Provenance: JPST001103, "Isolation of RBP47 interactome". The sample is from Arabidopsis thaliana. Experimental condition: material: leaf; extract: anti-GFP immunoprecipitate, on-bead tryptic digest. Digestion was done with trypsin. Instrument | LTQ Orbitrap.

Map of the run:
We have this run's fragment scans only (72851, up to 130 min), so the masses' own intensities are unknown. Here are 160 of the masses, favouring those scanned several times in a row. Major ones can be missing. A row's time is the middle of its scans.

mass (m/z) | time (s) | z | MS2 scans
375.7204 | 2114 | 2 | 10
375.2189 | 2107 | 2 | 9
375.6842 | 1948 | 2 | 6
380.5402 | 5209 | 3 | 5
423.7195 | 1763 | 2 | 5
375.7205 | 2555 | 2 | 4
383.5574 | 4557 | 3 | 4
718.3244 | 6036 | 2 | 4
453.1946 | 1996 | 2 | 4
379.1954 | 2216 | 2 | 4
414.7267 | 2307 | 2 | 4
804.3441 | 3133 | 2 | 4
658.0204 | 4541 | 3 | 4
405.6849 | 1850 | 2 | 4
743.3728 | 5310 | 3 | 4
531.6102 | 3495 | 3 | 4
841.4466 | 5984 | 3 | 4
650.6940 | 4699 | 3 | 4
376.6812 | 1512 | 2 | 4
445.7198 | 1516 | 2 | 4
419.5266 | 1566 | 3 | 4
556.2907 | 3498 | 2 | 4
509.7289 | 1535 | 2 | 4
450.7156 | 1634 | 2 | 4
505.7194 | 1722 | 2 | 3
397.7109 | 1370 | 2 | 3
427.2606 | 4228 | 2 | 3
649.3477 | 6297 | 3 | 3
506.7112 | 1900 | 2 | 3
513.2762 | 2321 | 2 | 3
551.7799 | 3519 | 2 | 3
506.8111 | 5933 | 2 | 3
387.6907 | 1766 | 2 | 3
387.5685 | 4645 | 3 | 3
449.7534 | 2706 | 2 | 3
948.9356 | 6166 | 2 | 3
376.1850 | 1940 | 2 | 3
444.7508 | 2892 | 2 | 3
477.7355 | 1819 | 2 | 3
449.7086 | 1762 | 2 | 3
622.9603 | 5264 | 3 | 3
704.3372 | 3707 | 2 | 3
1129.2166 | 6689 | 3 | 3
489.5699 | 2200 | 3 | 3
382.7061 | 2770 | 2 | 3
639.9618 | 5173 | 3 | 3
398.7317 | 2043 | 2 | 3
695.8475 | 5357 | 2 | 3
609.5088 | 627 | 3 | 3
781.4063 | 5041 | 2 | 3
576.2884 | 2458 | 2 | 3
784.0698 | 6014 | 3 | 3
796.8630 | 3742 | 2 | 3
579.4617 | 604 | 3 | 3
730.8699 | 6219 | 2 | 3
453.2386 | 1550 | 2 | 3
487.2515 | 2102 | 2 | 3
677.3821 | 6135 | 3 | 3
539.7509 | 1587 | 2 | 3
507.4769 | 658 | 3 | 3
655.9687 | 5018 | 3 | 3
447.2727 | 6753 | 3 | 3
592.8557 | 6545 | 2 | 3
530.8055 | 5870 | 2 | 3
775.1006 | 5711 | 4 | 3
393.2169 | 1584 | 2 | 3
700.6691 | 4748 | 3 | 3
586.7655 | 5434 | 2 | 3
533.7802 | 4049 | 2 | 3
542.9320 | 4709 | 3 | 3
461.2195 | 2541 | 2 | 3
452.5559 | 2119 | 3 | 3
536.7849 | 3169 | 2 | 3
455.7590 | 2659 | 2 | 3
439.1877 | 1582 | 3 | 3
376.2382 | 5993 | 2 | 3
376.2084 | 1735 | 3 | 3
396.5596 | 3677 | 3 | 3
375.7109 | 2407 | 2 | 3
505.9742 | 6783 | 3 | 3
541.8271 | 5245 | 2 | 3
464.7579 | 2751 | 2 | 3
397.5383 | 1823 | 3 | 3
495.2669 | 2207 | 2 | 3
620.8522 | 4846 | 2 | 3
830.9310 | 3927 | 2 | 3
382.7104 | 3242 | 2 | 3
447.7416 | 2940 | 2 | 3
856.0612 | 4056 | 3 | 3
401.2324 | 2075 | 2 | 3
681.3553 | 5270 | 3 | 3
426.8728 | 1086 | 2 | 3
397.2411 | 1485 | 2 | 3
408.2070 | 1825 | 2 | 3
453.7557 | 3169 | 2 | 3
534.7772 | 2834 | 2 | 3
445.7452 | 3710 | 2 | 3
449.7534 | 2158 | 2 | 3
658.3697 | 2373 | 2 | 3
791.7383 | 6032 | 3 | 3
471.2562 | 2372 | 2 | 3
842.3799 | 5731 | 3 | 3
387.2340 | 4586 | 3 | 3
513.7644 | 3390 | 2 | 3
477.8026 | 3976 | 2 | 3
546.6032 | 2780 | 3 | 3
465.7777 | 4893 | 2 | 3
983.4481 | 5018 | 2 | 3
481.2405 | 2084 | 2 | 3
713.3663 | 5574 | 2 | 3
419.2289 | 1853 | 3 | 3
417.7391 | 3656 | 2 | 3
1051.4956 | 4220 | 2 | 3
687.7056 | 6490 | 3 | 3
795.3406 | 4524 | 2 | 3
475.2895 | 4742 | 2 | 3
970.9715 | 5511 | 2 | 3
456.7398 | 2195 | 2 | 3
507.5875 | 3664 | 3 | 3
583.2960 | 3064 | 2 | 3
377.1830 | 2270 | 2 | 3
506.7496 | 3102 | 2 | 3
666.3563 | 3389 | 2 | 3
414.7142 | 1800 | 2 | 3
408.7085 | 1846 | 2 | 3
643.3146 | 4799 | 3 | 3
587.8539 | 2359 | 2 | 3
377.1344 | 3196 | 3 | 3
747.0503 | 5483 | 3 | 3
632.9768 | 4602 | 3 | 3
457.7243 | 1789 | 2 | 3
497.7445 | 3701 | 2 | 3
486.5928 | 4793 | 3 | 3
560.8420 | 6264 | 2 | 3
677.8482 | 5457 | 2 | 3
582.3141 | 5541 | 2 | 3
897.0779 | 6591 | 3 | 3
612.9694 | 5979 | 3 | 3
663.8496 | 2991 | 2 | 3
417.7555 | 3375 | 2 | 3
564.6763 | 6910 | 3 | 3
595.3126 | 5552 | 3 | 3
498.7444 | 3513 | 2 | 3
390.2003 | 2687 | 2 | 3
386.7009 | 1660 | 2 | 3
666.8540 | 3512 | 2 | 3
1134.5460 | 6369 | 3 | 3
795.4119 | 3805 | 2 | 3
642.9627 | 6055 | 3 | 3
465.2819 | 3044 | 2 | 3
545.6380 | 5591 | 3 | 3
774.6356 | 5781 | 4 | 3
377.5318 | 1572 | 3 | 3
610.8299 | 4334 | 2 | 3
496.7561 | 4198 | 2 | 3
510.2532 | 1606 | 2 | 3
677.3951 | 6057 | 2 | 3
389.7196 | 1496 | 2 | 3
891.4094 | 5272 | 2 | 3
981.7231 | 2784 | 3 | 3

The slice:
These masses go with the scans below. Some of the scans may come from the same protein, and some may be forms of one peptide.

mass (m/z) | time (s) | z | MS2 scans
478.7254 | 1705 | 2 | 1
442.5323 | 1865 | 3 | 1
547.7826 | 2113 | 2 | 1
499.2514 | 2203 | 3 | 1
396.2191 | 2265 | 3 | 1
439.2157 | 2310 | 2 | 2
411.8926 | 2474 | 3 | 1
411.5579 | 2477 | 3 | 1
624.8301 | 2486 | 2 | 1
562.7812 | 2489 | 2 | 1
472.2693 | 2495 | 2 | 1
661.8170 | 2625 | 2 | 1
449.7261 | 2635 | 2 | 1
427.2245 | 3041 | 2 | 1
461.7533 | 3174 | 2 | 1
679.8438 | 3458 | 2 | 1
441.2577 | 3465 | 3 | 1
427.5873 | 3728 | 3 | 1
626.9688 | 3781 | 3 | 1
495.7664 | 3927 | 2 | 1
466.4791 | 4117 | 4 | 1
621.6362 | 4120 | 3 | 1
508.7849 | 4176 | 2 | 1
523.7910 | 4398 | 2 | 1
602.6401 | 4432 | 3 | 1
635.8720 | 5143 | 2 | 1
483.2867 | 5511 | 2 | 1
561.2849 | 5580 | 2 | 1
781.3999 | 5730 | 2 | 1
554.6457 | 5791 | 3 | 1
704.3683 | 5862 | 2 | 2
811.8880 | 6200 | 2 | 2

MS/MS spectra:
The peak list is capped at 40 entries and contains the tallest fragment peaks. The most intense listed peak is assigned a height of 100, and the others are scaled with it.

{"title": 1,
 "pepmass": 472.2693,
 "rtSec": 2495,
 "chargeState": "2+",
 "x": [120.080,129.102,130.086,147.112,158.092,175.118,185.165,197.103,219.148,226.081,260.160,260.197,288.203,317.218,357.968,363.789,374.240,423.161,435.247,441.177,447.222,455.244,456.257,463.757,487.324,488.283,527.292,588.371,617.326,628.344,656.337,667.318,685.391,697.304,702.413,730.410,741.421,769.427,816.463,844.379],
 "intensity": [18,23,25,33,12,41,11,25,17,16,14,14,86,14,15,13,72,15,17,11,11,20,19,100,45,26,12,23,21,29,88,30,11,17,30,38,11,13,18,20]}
Likeliest peptide: GRLEAELR, secure
Ion assignments: 463.757 [precursor-NH3^2+]; 656.337 [b6]; 288.203 [y2]; 175.118 [y1]; 730.410 [y6]; 628.344 [a6]; 488.283 [y4]; 197.103 [b2-NH3]; 617.326 [y5]; 456.257 [b4]; 435.247 [y7-NH3^2+]; 769.427 [b7]; 527.292 [b5]; 158.092 [y1-NH3]; 741.421 [a7]

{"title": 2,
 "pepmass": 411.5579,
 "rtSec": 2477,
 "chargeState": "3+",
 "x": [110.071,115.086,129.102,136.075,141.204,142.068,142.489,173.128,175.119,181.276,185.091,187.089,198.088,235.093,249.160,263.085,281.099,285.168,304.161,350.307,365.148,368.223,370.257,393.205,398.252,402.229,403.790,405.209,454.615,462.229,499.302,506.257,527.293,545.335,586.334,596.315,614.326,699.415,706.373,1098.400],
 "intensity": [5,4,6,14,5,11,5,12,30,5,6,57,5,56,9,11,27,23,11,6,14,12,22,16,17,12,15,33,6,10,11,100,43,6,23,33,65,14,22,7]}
Likeliest peptide: RQLESITTER, secure
Ion assignments: 506.257 [y4]; 614.326 [b5]; 527.293 [b4]; 405.209 [y3]; 596.315 [b5-H2O]; 175.119 [y1]; 285.168 [b2]; 586.334 [a5]; 370.257 [a3]; 706.373 [y6]; 398.252 [b3]; 499.302 [a4]; 304.161 [y2]

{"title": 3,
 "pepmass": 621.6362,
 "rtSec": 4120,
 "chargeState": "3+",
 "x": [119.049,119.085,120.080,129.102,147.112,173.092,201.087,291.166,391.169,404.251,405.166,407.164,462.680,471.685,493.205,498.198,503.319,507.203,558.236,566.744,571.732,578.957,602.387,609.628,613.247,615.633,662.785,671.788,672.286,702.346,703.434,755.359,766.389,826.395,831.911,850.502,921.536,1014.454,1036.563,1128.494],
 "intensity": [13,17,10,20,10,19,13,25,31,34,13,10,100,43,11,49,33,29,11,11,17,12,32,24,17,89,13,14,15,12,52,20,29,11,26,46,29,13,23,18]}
Likeliest peptide: EAMKDDHDAFTVVIGSK, secure
From: ABC transporter F family member 4 (ABCF4, Q9M1H3)
Ion assignments: 462.680 [b8-H2O^2+]; 615.633 [precursor-H2O^3+]; 703.434 [y7]; 498.198 [b9-H2O^2+]; 850.502 [y8]; 471.685 [b8^2+]; 404.251 [y4]; 503.319 [y5]; 602.387 [y6]; 921.536 [y9]; 766.389 [y14^2+]; 507.203 [b9^2+]; 831.911 [y15^2+]; 291.166 [y3]; 1036.563 [y10]; 129.102 [y1-H2O]; 173.092 [a2]; 571.732 [b10-H2O^2+]; 672.286 [b12-NH3^2+]; 671.788 [b12-H2O^2+]; 201.087 [b2]; 405.166 [b7-H2O^2+]; 702.346 [y13^2+]; 120.080 [immonium F]; 147.112 [y1]

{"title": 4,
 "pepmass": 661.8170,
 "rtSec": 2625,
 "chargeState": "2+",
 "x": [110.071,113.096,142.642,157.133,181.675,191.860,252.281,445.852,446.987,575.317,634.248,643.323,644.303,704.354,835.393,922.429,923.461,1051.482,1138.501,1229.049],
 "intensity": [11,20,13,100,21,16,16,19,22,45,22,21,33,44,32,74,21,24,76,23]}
Likeliest peptide: AISESMEGSGAGVK, probable
From: DnaJ protein ERDJ2A (ERDJ2A, Q0WT48)
Ion assignments: 157.133 [a2]; 1138.501 [y12]; 922.429 [y10]; 575.317 [y7]; 704.354 [y8]; 835.393 [y9]; 1051.482 [y11]

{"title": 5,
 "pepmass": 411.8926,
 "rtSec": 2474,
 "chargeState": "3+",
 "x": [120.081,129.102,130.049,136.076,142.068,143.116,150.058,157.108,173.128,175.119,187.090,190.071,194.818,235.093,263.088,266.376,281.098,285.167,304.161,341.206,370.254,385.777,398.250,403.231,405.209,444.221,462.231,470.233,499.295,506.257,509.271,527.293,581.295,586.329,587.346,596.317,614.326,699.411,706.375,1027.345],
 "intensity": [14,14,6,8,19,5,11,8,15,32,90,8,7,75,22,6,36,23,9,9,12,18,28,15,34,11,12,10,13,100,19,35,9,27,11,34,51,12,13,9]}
Likeliest peptide: RQLESITTER selected as M+1, secure
Ion assignments: 506.257 [y4]; 614.326 [b5]; 527.293 [b4]; 596.317 [b5-H2O]; 405.209 [y3]; 175.119 [y1]; 398.250 [b3]; 586.329 [a5]; 285.167 [b2]; 499.295 [a4]; 706.375 [y6]; 370.254 [a3]; 304.161 [y2]; 157.108 [y1-H2O]

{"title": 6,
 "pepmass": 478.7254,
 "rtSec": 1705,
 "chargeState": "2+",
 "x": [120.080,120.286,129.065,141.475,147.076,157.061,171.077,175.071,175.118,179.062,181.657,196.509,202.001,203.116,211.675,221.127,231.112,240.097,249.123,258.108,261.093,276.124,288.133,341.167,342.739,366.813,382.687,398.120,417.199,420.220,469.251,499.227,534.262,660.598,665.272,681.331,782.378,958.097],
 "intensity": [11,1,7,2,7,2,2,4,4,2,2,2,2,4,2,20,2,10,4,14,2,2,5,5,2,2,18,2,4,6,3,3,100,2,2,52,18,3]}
Likeliest peptide: SSTFGGGSTR, secure
Ion assignments: 534.262 [y6]; 681.331 [y7]; 221.127 [int. TF-CO]; 782.378 [y8]; 382.687 [y8-H2O^2+]; 258.108 [b3-H2O]; 120.080 [immonium F]; 147.076 [a2]; 420.220 [y4]; 341.167 [y7^2+]; 175.071 [b2]; 175.118 [y1]; 249.123 [int. TF]; 231.112 [int. TF-H2O]; 157.061 [b2-H2O]; 276.124 [b3]

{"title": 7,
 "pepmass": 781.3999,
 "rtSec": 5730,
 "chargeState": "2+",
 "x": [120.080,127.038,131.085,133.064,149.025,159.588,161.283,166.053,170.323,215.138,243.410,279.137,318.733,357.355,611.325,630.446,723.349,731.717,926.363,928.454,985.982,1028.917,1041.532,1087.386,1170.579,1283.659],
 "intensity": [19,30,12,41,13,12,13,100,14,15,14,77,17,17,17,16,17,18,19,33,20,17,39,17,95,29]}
Likeliest peptide: FIVHNTSELELLM[+15.9949], secure
From: Large ribosomal subunit protein eL32y (RPL32B, Q9FHG2)
Ion assignments: 166.053 [y1]; 1170.579 [b10]; 279.137 [y2]; 1041.532 [b9]; 928.454 [b8]; 1283.659 [b11]; 120.080 [immonium F]; 611.325 [b5]; 215.138 [y2-CH4SO]

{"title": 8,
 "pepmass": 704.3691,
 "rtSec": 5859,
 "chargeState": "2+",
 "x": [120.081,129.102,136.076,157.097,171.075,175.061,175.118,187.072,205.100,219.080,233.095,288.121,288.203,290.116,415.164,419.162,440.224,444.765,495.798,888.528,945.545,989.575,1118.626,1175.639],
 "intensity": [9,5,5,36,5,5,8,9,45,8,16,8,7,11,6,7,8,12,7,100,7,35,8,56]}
Likeliest peptide: TMGETPVQYLLR, secure
From: ABC transporter F family member 4 (ABCF4, Q9M1H3)
Ion assignments: 888.528 [y7]; 1175.639 [y10]; 205.100 [a2]; 989.575 [y8]; 233.095 [b2]; 444.765 [y7^2+]; 290.116 [b3]; 187.072 [int. GE]; 175.118 [y1]; 288.121 [int. GET]; 1118.626 [y9]; 288.203 [y2]; 419.162 [b4]; 136.076 [immonium Y]

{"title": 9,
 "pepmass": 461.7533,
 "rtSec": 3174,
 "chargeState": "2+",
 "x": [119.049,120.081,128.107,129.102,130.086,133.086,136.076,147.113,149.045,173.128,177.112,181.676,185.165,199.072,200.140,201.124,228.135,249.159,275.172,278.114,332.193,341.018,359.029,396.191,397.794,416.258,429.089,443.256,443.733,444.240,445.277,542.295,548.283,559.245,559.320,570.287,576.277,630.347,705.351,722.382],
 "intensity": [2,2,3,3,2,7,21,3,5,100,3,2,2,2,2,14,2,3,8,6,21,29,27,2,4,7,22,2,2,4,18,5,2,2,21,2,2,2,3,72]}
Likeliest peptide: SLYNLGGAK, secure
Ion assignments: 173.128 [a2]; 722.382 [y7]; 559.320 [y6]; 136.076 [immonium Y]; 332.193 [y4]; 445.277 [y5]; 201.124 [b2]; 275.172 [y3]; 278.114 [int. YN]; 542.295 [y6-NH3]; 705.351 [b7]; 129.102 [y1-H2O]; 147.113 [y1]; 200.140 [y2-H2O]; 130.086 [y1-NH3]; 228.135 [int. NL]

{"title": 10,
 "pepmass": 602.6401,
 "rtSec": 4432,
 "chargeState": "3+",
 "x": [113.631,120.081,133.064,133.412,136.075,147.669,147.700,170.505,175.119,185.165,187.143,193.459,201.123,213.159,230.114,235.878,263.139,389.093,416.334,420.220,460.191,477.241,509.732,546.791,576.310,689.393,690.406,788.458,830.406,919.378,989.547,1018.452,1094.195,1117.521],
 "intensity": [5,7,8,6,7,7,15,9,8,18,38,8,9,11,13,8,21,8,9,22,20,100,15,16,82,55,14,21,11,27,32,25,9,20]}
Likeliest peptide: MDKNSIDDVVLVGGSTR, probable
From: Heat shock 70 kDa protein 3 (HSP70-3, O65719)
Ion assignments: 477.241 [y5]; 576.310 [y6]; 689.393 [y7]; 919.378 [b8]; 1018.452 [b9]; 420.220 [y4]; 788.458 [y8]; 1117.521 [b10]; 460.191 [b8^2+]; 185.165 [int. VL-CO]; 509.732 [b9^2+]; 213.159 [int. VL]; 201.123 [int. SI]; 175.119 [y1]

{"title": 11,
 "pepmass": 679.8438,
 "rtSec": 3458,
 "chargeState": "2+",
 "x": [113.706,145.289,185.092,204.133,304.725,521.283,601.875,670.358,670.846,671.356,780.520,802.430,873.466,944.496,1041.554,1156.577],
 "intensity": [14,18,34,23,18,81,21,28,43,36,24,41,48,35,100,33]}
Likeliest peptide: TTDPAAVQELEGK, secure
From: Glutathione S-transferase F8, chloroplastic (GSTF8, Q96266)
Ion assignments: 1041.554 [y10]; 521.283 [y10^2+]; 873.466 [y8]; 670.846 [precursor-H2O^2+]; 802.430 [y7]; 944.496 [y9]; 185.092 [b2-H2O]; 1156.577 [y11]; 204.133 [y2]

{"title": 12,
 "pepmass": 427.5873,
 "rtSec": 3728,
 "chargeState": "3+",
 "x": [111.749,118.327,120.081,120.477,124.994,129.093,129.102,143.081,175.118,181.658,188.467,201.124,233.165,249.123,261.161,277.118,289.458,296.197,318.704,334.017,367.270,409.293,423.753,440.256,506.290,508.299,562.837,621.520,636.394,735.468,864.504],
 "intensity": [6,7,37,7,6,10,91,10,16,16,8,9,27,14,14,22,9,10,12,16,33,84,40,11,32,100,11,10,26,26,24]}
Likeliest peptide: GVLFEVKPHVR, secure
From: At3g57000 (F24I3.80, Q9M1J8)
Ion assignments: 508.299 [y4]; 129.102 [a2]; 423.753 [y7-H2O^2+]; 120.081 [immonium F]; 506.290 [y8^2+]; 233.165 [int. LF-CO]; 636.394 [y5]; 735.468 [y6]; 864.504 [y7]; 277.118 [int. FE]; 175.118 [y1]; 249.123 [int. FE-CO]; 261.161 [int. LF]; 318.704 [y5^2+]; 562.837 [y9^2+]

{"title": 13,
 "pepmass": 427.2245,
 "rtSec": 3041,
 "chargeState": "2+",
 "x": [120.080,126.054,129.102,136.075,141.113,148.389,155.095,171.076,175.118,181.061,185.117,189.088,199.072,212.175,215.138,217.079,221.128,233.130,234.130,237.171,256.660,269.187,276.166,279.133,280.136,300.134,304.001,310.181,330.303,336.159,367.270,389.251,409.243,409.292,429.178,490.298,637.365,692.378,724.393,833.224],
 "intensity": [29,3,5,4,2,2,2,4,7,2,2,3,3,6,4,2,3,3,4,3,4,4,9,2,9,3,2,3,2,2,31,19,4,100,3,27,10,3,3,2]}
Likeliest peptide: ESFTLTR, secure
From: hypothetical protein (At1g30880, A0A178WNP1)
Ion assignments: 120.080 [immonium F]; 490.298 [y4]; 389.251 [y3]; 637.365 [y5]; 276.166 [y2]; 175.118 [y1]; 724.393 [y6]; 310.181 [y5-H2O^2+]; 199.072 [b2-H2O]; 189.088 [a2]; 336.159 [a3]; 217.079 [b2]

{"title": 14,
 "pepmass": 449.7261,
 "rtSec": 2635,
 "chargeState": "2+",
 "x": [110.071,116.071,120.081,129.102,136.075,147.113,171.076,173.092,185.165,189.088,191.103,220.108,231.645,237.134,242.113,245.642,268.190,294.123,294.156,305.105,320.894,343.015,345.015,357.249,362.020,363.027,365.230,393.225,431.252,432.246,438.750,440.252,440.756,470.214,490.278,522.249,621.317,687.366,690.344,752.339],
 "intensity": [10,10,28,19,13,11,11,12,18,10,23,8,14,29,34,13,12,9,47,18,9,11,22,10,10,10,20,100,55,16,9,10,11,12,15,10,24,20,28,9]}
Likeliest peptide: VHGVPMSTA, secure
From: Glutathione S-transferase F8, chloroplastic (GSTF8, Q96266)
Ion assignments: 393.225 [b4]; 294.156 [b3]; 237.134 [b2]; 690.344 [b7-H2O]; 621.317 [b6]; 191.103 [y2]; 365.230 [a4]; 490.278 [b5]; 245.642 [b5^2+]; 173.092 [y2-H2O]; 110.071 [immonium H]

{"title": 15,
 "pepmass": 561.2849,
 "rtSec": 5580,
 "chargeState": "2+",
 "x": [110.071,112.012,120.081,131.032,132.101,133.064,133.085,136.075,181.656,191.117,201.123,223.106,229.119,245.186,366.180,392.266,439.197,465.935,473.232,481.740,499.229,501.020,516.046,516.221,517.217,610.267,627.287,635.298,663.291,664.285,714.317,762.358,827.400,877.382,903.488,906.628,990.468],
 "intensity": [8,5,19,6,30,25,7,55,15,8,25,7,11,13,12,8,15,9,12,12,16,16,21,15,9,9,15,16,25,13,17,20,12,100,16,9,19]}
Likeliest peptide: YSQHFVDLL, secure
From: ABC transporter F family member 4 (ABCF4, Q9M1H3)
Ion assignments: 877.382 [b7]; 136.075 [immonium Y]; 132.101 [y1]; 663.291 [b5]; 201.123 [int. DL-CO]; 762.358 [b6]; 990.468 [b8]; 120.081 [immonium F]; 635.298 [a5]; 499.229 [int. HFVD]; 516.221 [b4]; 439.197 [b7^2+]; 245.186 [y2]; 229.119 [int. DL]; 110.071 [immonium H]; 223.106 [a2]

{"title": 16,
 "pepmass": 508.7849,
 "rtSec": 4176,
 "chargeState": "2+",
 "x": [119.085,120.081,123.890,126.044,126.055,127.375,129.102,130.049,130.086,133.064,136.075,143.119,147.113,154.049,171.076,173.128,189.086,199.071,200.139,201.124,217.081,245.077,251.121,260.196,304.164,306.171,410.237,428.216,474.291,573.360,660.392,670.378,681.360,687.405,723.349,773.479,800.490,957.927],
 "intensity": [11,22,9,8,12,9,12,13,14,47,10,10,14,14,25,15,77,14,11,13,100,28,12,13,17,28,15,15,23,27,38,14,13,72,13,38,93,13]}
Likeliest peptide: SEINVDVLK, secure
From: Fructokinase-like 2, chloroplastic (FLN2, F4I0K2)
Ion assignments: 217.081 [b2]; 800.490 [y7]; 189.086 [a2]; 687.405 [y6]; 573.360 [y5]; 474.291 [y4]; 428.216 [int. NVDV]; 147.113 [y1]; 670.378 [y6-NH3]; 130.086 [y1-NH3]; 199.071 [b2-H2O]; 260.196 [y2]; 129.102 [y1-H2O]

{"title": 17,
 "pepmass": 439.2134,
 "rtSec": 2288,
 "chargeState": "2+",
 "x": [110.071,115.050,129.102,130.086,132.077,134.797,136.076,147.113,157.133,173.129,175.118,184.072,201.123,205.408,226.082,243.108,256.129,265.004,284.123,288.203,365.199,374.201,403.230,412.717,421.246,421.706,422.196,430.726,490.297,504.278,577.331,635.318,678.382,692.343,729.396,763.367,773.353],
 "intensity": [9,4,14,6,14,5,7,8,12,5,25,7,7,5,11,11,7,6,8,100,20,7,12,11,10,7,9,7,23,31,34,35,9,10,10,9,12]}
Likeliest peptide: NQMTDLR, secure
From: Uncharacterized protein (At2g45520, A0A178VWY9)
Ion assignments: 288.203 [y2]; 635.318 [y5]; 504.278 [y4]; 175.118 [y1]; 403.230 [y3]; 226.082 [b2-NH3]; 243.108 [b2]

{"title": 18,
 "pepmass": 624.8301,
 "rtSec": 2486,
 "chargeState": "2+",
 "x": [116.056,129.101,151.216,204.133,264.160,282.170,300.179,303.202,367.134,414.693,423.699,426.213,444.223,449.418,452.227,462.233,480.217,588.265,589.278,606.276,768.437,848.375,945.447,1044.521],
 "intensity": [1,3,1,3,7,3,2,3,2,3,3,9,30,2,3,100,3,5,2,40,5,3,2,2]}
Likeliest peptide: APGSFTNRNVGK selected as M+1, outside chance
From: Small ribosomal subunit protein eS1y (RPS3AB, Q42262), if the peptide is right
Ion assignments: 204.133 [y2]; 303.202 [y3]; 129.101 [y1-H2O]; 1044.521 [b10]; 945.447 [b9]

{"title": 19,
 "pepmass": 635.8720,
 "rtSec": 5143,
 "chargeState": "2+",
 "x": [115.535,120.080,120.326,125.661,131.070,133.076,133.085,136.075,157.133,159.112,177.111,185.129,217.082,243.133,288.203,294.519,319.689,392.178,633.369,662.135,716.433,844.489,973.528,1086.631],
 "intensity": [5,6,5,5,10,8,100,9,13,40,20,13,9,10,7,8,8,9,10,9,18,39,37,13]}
Likeliest peptide: LALEQDTLVIR, secure
From: 23.6 kDa heat shock protein, mitochondrial (HSP23.6, Q96331)
Ion assignments: 844.489 [y7]; 973.528 [y8]; 716.433 [y6]; 185.129 [b2]; 157.133 [a2]; 288.203 [y2]

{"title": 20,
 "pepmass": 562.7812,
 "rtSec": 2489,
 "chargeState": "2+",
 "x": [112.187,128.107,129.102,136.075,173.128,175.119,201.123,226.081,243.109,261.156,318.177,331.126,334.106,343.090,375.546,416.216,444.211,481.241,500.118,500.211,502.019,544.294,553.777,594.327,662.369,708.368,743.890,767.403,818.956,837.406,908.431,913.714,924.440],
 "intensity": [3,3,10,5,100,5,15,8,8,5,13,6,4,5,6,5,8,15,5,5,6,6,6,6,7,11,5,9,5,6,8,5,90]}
Likeliest peptide: TVSENLYGNK, secure
From: Protein TIC 214 (TIC214, P56785)
Ion assignments: 173.128 [a2]; 924.440 [y8]; 481.241 [y4]; 201.123 [b2]; 318.177 [y3]; 708.368 [y6]; 129.102 [y1-H2O]; 444.211 [int. SENL]; 594.327 [y5]; 331.126 [int. SEN]; 553.777 [precursor-H2O^2+]; 837.406 [y7]; 136.075 [immonium Y]; 261.156 [y2]

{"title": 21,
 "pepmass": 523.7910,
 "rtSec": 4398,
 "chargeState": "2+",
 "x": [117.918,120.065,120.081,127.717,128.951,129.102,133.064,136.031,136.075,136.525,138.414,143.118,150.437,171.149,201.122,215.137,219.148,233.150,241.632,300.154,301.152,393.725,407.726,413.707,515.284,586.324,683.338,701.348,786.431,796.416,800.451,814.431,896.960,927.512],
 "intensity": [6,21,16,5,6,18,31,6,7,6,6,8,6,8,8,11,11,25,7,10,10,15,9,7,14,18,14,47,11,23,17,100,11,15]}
Likeliest peptide: GKDTIADIIT, secure
From: Small ribosomal subunit protein uS8c (rps8, P56801)
Ion assignments: 814.431 [b8]; 701.348 [b7]; 233.150 [y2]; 796.416 [b8-H2O]; 120.065 [y1]; 586.324 [b6]; 927.512 [b9]; 515.284 [b5]; 683.338 [b7-H2O]; 215.137 [y2-H2O]; 301.152 [b3]; 300.154 [int. IAD]; 407.726 [b8^2+]

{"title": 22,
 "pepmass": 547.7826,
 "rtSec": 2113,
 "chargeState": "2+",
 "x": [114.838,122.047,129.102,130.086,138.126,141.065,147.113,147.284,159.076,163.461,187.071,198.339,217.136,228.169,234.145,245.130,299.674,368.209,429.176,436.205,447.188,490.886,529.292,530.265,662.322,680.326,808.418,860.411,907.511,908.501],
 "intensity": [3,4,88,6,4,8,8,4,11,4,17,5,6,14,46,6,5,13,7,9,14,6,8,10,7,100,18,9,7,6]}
Likeliest peptide: DAVKSVEMSK selected as M+1, secure
From: hypothetical protein (AT9943_LOCUS22506, A0A7G2FNG5)
Ion assignments: 680.326 [y6]; 129.102 [y1-H2O]; 234.145 [y2]; 808.418 [y7]; 187.071 [b2]; 228.169 [int. VK]; 447.188 [int. SVEM]; 159.076 [a2]; 860.411 [b8]; 147.113 [y1]; 662.322 [y6-H2O]; 130.086 [y1-NH3]

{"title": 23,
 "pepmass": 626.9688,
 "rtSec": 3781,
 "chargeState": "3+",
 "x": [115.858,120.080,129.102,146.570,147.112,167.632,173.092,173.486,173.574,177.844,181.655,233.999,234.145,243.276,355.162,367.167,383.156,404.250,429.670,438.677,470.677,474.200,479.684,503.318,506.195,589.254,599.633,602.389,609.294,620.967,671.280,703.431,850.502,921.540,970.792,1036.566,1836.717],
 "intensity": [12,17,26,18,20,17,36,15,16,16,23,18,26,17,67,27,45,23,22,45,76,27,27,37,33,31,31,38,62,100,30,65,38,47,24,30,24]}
Against scan 3, the neutral mass is about 16.00 Da heavier. Recurring here: scan 3's y1, y4, y5, y6, y7, y8, y9 and y10. Shifted by that mass, divided by the ion's charge: scan 3's b8^2+ to 479.684.
Likeliest peptide: EAM[+15.9949]KDDHDAFTVVIGSK, secure
From: ABC transporter F family member 4 (ABCF4, Q9M1H3)
Ion assignments: 620.967 [precursor-H2O^3+]; 470.677 [b8-H2O^2+]; 703.431 [y7]; 921.540 [y9]; 850.502 [y8]; 602.389 [y6]; 503.318 [y5]; 173.092 [a2]; 506.195 [b9-H2O^2+]; 1036.566 [y10]; 479.684 [b8^2+]; 234.145 [y2]; 129.102 [y1-H2O]; 404.250 [y4]; 147.112 [y1]; 120.080 [immonium F]

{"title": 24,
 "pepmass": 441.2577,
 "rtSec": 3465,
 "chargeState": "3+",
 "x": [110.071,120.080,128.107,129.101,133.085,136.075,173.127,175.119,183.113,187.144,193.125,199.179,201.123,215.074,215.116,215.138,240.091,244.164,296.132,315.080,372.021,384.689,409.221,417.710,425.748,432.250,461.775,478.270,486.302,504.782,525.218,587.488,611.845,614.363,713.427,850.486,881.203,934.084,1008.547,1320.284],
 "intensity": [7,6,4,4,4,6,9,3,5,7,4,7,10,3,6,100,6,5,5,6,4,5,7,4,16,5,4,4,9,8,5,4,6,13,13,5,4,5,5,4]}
Likeliest peptide: VTLSAHVQPITR, secure
From: DExH-box ATP-dependent RNA helicase DExH12 (BRR2A, Q9SYP1)
Ion assignments: 425.748 [y7^2+]; 713.427 [y6]; 614.363 [y5]; 201.123 [b2]; 486.302 [y4]; 173.127 [a2]; 504.782 [y9^2+]; 110.071 [immonium H]; 409.221 [int. LSAH]; 611.845 [y11^2+]; 1008.547 [y9]; 183.113 [b2-H2O]; 850.486 [y7]; 296.132 [int. SAH]; 175.119 [y1]

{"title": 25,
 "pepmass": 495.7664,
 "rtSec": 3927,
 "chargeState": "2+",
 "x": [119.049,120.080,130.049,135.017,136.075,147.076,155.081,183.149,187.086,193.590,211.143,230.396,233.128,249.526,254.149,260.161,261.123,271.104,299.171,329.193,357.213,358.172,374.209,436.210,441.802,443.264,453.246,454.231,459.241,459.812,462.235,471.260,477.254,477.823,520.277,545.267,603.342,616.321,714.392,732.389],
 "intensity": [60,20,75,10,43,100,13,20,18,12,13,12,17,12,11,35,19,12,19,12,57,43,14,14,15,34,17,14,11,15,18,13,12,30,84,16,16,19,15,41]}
Likeliest peptide: ATQGIYPLQ, secure
From: Small ribosomal subunit protein eS1y (RPS3AB, Q42262) (or a close relative)
Ion assignments: 147.076 [y1]; 520.277 [y4]; 130.049 [y1-NH3]; 357.213 [y3]; 358.172 [b4]; 136.075 [immonium Y]; 260.161 [y2]; 443.264 [a5]; 183.149 [int. PL-CO]; 299.171 [int. QGI]; 261.123 [int. YP]; 462.235 [int. QGIY]; 233.128 [int. YP-CO]; 453.246 [b5-H2O]; 374.209 [int. IYP]; 454.231 [b5-NH3]; 211.143 [int. PL]; 155.081 [b2-H2O]; 471.260 [b5]

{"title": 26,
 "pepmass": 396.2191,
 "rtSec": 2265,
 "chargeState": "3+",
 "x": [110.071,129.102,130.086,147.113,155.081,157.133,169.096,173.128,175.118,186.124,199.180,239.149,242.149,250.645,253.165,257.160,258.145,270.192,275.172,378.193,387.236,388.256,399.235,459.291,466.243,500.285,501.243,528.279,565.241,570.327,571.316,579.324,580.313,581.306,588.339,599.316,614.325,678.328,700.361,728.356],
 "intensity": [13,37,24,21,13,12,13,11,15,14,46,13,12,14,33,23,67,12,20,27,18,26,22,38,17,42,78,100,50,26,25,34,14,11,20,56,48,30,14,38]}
Likeliest peptide: LREEAEALQK, secure
From: ABC transporter F family member 4 (ABCF4, Q9M1H3)
Ion assignments: 528.279 [b4]; 258.145 [y2-NH3]; 599.316 [b5]; 500.285 [a4]; 728.356 [b6]; 459.291 [y4]; 129.102 [y1-H2O]; 253.165 [b2-NH3]; 570.327 [y5-H2O]; 388.256 [y3]; 571.316 [a5]; 130.086 [y1-NH3]; 257.160 [y2-H2O]; 399.235 [b3]; 147.113 [y1]; 275.172 [y2]; 588.339 [y5]; 700.361 [a6]; 270.192 [b2]; 242.149 [int. LQ]; 581.306 [b5-H2O]

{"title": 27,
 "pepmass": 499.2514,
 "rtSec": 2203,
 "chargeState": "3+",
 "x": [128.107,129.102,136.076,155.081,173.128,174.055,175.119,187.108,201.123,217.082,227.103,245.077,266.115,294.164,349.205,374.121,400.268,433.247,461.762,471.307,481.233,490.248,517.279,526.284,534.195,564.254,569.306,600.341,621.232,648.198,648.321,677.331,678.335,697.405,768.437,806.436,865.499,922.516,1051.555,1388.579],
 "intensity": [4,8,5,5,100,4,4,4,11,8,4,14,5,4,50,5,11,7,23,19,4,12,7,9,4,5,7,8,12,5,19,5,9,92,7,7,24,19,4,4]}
Likeliest peptide: TVDEEGPAPEAPRK, secure
From: ABC transporter F family member 4 (ABCF4, Q9M1H3)
Ion assignments: 173.128 [a2]; 697.405 [y6]; 349.205 [y6^2+]; 865.499 [y8]; 461.762 [y9^2+]; 922.516 [y9]; 648.321 [y12^2+]; 471.307 [y4]; 245.077 [int. DE]; 400.268 [y3]; 201.123 [b2]; 526.284 [y10^2+]; 129.102 [y1-H2O]; 217.082 [int. DE-CO]; 600.341 [y5]; 768.437 [y7]; 517.279 [y10-H2O^2+]; 433.247 [y8^2+]; 374.121 [int. DEE]; 155.081 [int. GP]; 1051.555 [y10]; 227.103 [int. PE]

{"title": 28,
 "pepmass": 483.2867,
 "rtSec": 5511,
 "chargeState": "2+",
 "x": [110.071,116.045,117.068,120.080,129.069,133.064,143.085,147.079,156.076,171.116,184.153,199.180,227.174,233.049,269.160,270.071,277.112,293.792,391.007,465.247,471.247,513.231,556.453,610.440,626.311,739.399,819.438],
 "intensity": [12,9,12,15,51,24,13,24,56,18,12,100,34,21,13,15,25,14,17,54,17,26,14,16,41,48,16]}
Likeliest peptide: LLIIDEIH, secure
From: DExH-box ATP-dependent RNA helicase DExH12 (BRR2A, Q9SYP1) (or a close relative)
Ion assignments: 199.180 [a2]; 156.076 [y1]; 739.399 [y6]; 626.311 [y5]; 227.174 [b2]; 513.231 [y4]; 269.160 [y2]; 110.071 [immonium H]

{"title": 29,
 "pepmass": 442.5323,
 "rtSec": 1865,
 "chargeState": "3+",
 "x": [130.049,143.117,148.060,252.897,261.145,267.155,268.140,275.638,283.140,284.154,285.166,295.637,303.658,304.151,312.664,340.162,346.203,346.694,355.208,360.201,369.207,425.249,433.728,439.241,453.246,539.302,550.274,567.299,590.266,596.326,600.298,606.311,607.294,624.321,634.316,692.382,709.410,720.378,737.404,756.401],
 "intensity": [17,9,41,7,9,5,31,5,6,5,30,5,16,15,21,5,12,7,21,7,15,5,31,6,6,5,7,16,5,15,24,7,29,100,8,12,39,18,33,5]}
Likeliest peptide: no reliable match

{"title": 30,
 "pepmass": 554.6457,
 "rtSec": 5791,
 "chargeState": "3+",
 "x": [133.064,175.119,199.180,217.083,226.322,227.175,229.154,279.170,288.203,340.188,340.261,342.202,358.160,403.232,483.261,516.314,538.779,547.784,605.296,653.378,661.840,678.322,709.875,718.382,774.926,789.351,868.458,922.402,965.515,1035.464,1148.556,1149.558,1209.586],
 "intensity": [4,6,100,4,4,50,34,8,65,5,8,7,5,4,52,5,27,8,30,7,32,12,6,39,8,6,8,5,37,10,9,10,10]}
Likeliest peptide: LLLLDEPTNHLDLR, secure
From: ABC transporter F family member 4 (ABCF4, Q9M1H3)
Ion assignments: 199.180 [a2]; 288.203 [y2]; 483.261 [y8^2+]; 227.175 [b2]; 718.382 [y12^2+]; 965.515 [y8]; 661.840 [y11^2+]; 605.296 [y10^2+]; 538.779 [y9-H2O^2+]; 678.322 [int. PTNHLD]; 1209.586 [y10]; 774.926 [y13^2+]; 868.458 [y7]; 547.784 [y9^2+]; 340.261 [b3]; 653.378 [y5]; 342.202 [int. LLD]; 709.875 [y12-NH3^2+]; 175.119 [y1]; 516.314 [y4]; 358.160 [int. LDE]; 403.232 [y3]

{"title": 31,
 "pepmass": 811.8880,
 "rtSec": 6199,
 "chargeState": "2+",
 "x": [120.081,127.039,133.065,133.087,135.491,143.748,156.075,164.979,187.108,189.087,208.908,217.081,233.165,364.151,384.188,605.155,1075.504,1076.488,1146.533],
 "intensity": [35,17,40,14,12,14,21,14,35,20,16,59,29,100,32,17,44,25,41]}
Likeliest peptide: SEFLAGDSFTLADLH, probable
From: Glutathione S-transferase F8, chloroplastic (GSTF8, Q96266)
Ion assignments: 364.151 [b3]; 217.081 [b2]; 1075.504 [y10]; 1146.533 [y11]; 120.081 [immonium F]; 384.188 [y3]; 156.075 [y1]; 189.087 [a2]

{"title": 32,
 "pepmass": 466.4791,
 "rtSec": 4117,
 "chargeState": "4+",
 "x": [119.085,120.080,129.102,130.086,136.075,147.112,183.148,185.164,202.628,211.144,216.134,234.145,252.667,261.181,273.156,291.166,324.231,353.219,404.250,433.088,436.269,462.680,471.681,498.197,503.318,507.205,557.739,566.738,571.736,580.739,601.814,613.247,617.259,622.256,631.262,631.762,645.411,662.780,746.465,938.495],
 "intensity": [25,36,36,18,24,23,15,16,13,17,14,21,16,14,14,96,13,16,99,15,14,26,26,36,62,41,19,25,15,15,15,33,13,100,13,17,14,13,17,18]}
The same neutral mass as scan 3, in a different charge state and at about the same time. Shared peaks include scan 3's b8^2+, b9^2+, y1, y3, y4 and y5.
Likeliest peptide: EAMKDDHDAFTVVIGSK, secure
From: ABC transporter F family member 4 (ABCF4, Q9M1H3)
Ion assignments: 622.256 [b11-H2O^2+]; 404.250 [y4]; 291.166 [y3]; 503.318 [y5]; 507.205 [b9^2+]; 498.197 [b9-H2O^2+]; 120.080 [immonium F]; 129.102 [y1-H2O]; 462.680 [b8-H2O^2+]; 471.681 [b8^2+]; 147.112 [y1]; 234.145 [y2]; 130.086 [y1-NH3]; 631.762 [b11^2+ 13C]; 580.739 [b10^2+]; 571.736 [b10-H2O^2+]; 216.134 [y2-H2O]; 273.156 [y3-H2O]; 631.262 [b11^2+]; 202.628 [y4^2+]

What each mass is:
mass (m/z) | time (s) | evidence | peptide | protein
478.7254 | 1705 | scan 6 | SSTFGGGSTR | -
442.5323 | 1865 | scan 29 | no label | -
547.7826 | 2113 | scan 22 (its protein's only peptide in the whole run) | DAVKSVEMSK selected as M+1 | hypothetical protein (A0A7G2FNG5) (rests on one peptide)
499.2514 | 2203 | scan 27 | TVDEEGPAPEAPRK | ABCF4
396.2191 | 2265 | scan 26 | LREEAEALQK | ABCF4
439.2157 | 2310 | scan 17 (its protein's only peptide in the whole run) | NQMTDLR | Uncharacterized protein (A0A178VWY9) (rests on one peptide)
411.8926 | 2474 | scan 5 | RQLESITTER selected as M+1 | -
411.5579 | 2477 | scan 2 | RQLESITTER | -
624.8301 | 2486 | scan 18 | APGSFTNRNVGK selected as M+1 (only a guess) | RPS3AB, if the peptide is right
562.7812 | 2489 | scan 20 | TVSENLYGNK | TIC214
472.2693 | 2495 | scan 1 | GRLEAELR | -
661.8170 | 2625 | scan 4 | AISESMEGSGAGVK | ERDJ2A
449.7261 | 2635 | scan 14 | VHGVPMSTA | GSTF8
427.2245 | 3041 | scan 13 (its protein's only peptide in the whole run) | ESFTLTR | hypothetical protein (A0A178WNP1) (rests on one peptide)
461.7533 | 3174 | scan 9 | SLYNLGGAK | -
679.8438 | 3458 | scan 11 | TTDPAAVQELEGK | GSTF8
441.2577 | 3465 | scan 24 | VTLSAHVQPITR | BRR2A
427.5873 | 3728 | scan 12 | GVLFEVKPHVR | F24I3.80
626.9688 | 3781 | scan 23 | EAM[+15.9949]KDDHDAFTVVIGSK | ABCF4
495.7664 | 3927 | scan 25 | ATQGIYPLQ | RPS3AB (or a close relative)
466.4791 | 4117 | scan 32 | EAMKDDHDAFTVVIGSK | ABCF4
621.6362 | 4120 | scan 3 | EAMKDDHDAFTVVIGSK | ABCF4
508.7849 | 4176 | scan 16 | SEINVDVLK | FLN2
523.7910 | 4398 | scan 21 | GKDTIADIIT | rps8
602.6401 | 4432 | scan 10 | MDKNSIDDVVLVGGSTR | HSP70-3
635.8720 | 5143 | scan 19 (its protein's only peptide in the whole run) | LALEQDTLVIR | HSP23.6 (rests on one peptide)
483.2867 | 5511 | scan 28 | LLIIDEIH | BRR2A (or a close relative)
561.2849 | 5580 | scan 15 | YSQHFVDLL | ABCF4
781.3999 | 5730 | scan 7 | FIVHNTSELELLM[+15.9949] | RPL32B
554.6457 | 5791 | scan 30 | LLLLDEPTNHLDLR | ABCF4
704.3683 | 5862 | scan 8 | TMGETPVQYLLR | ABCF4
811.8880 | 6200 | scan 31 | SEFLAGDSFTLADLH | GSTF8

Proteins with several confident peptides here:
- Scans 3, 8, 15, 23, 26, 27, 30 and 32: 6 peptides of ABC transporter F family member 4 (ABCF4, Q9M1H3). These scans cover residues 130-146, 249-258, 340-353, 462-475 and 565-585 of its 723 residues.
- Scans 11, 14 and 31: 3 peptides of Glutathione S-transferase F8, chloroplastic (GSTF8, Q96266). These scans cover residues 54-62, 177-189 and 204-218 of its 263 residues.
- Scans 24 and 28: 2 peptides of DExH-box ATP-dependent RNA helicase DExH12 (BRR2A, Q9SYP1). These scans cover residues 635-642 and 1208-1219 of its 2171 residues. 1 of the peptides could also come from a close relative.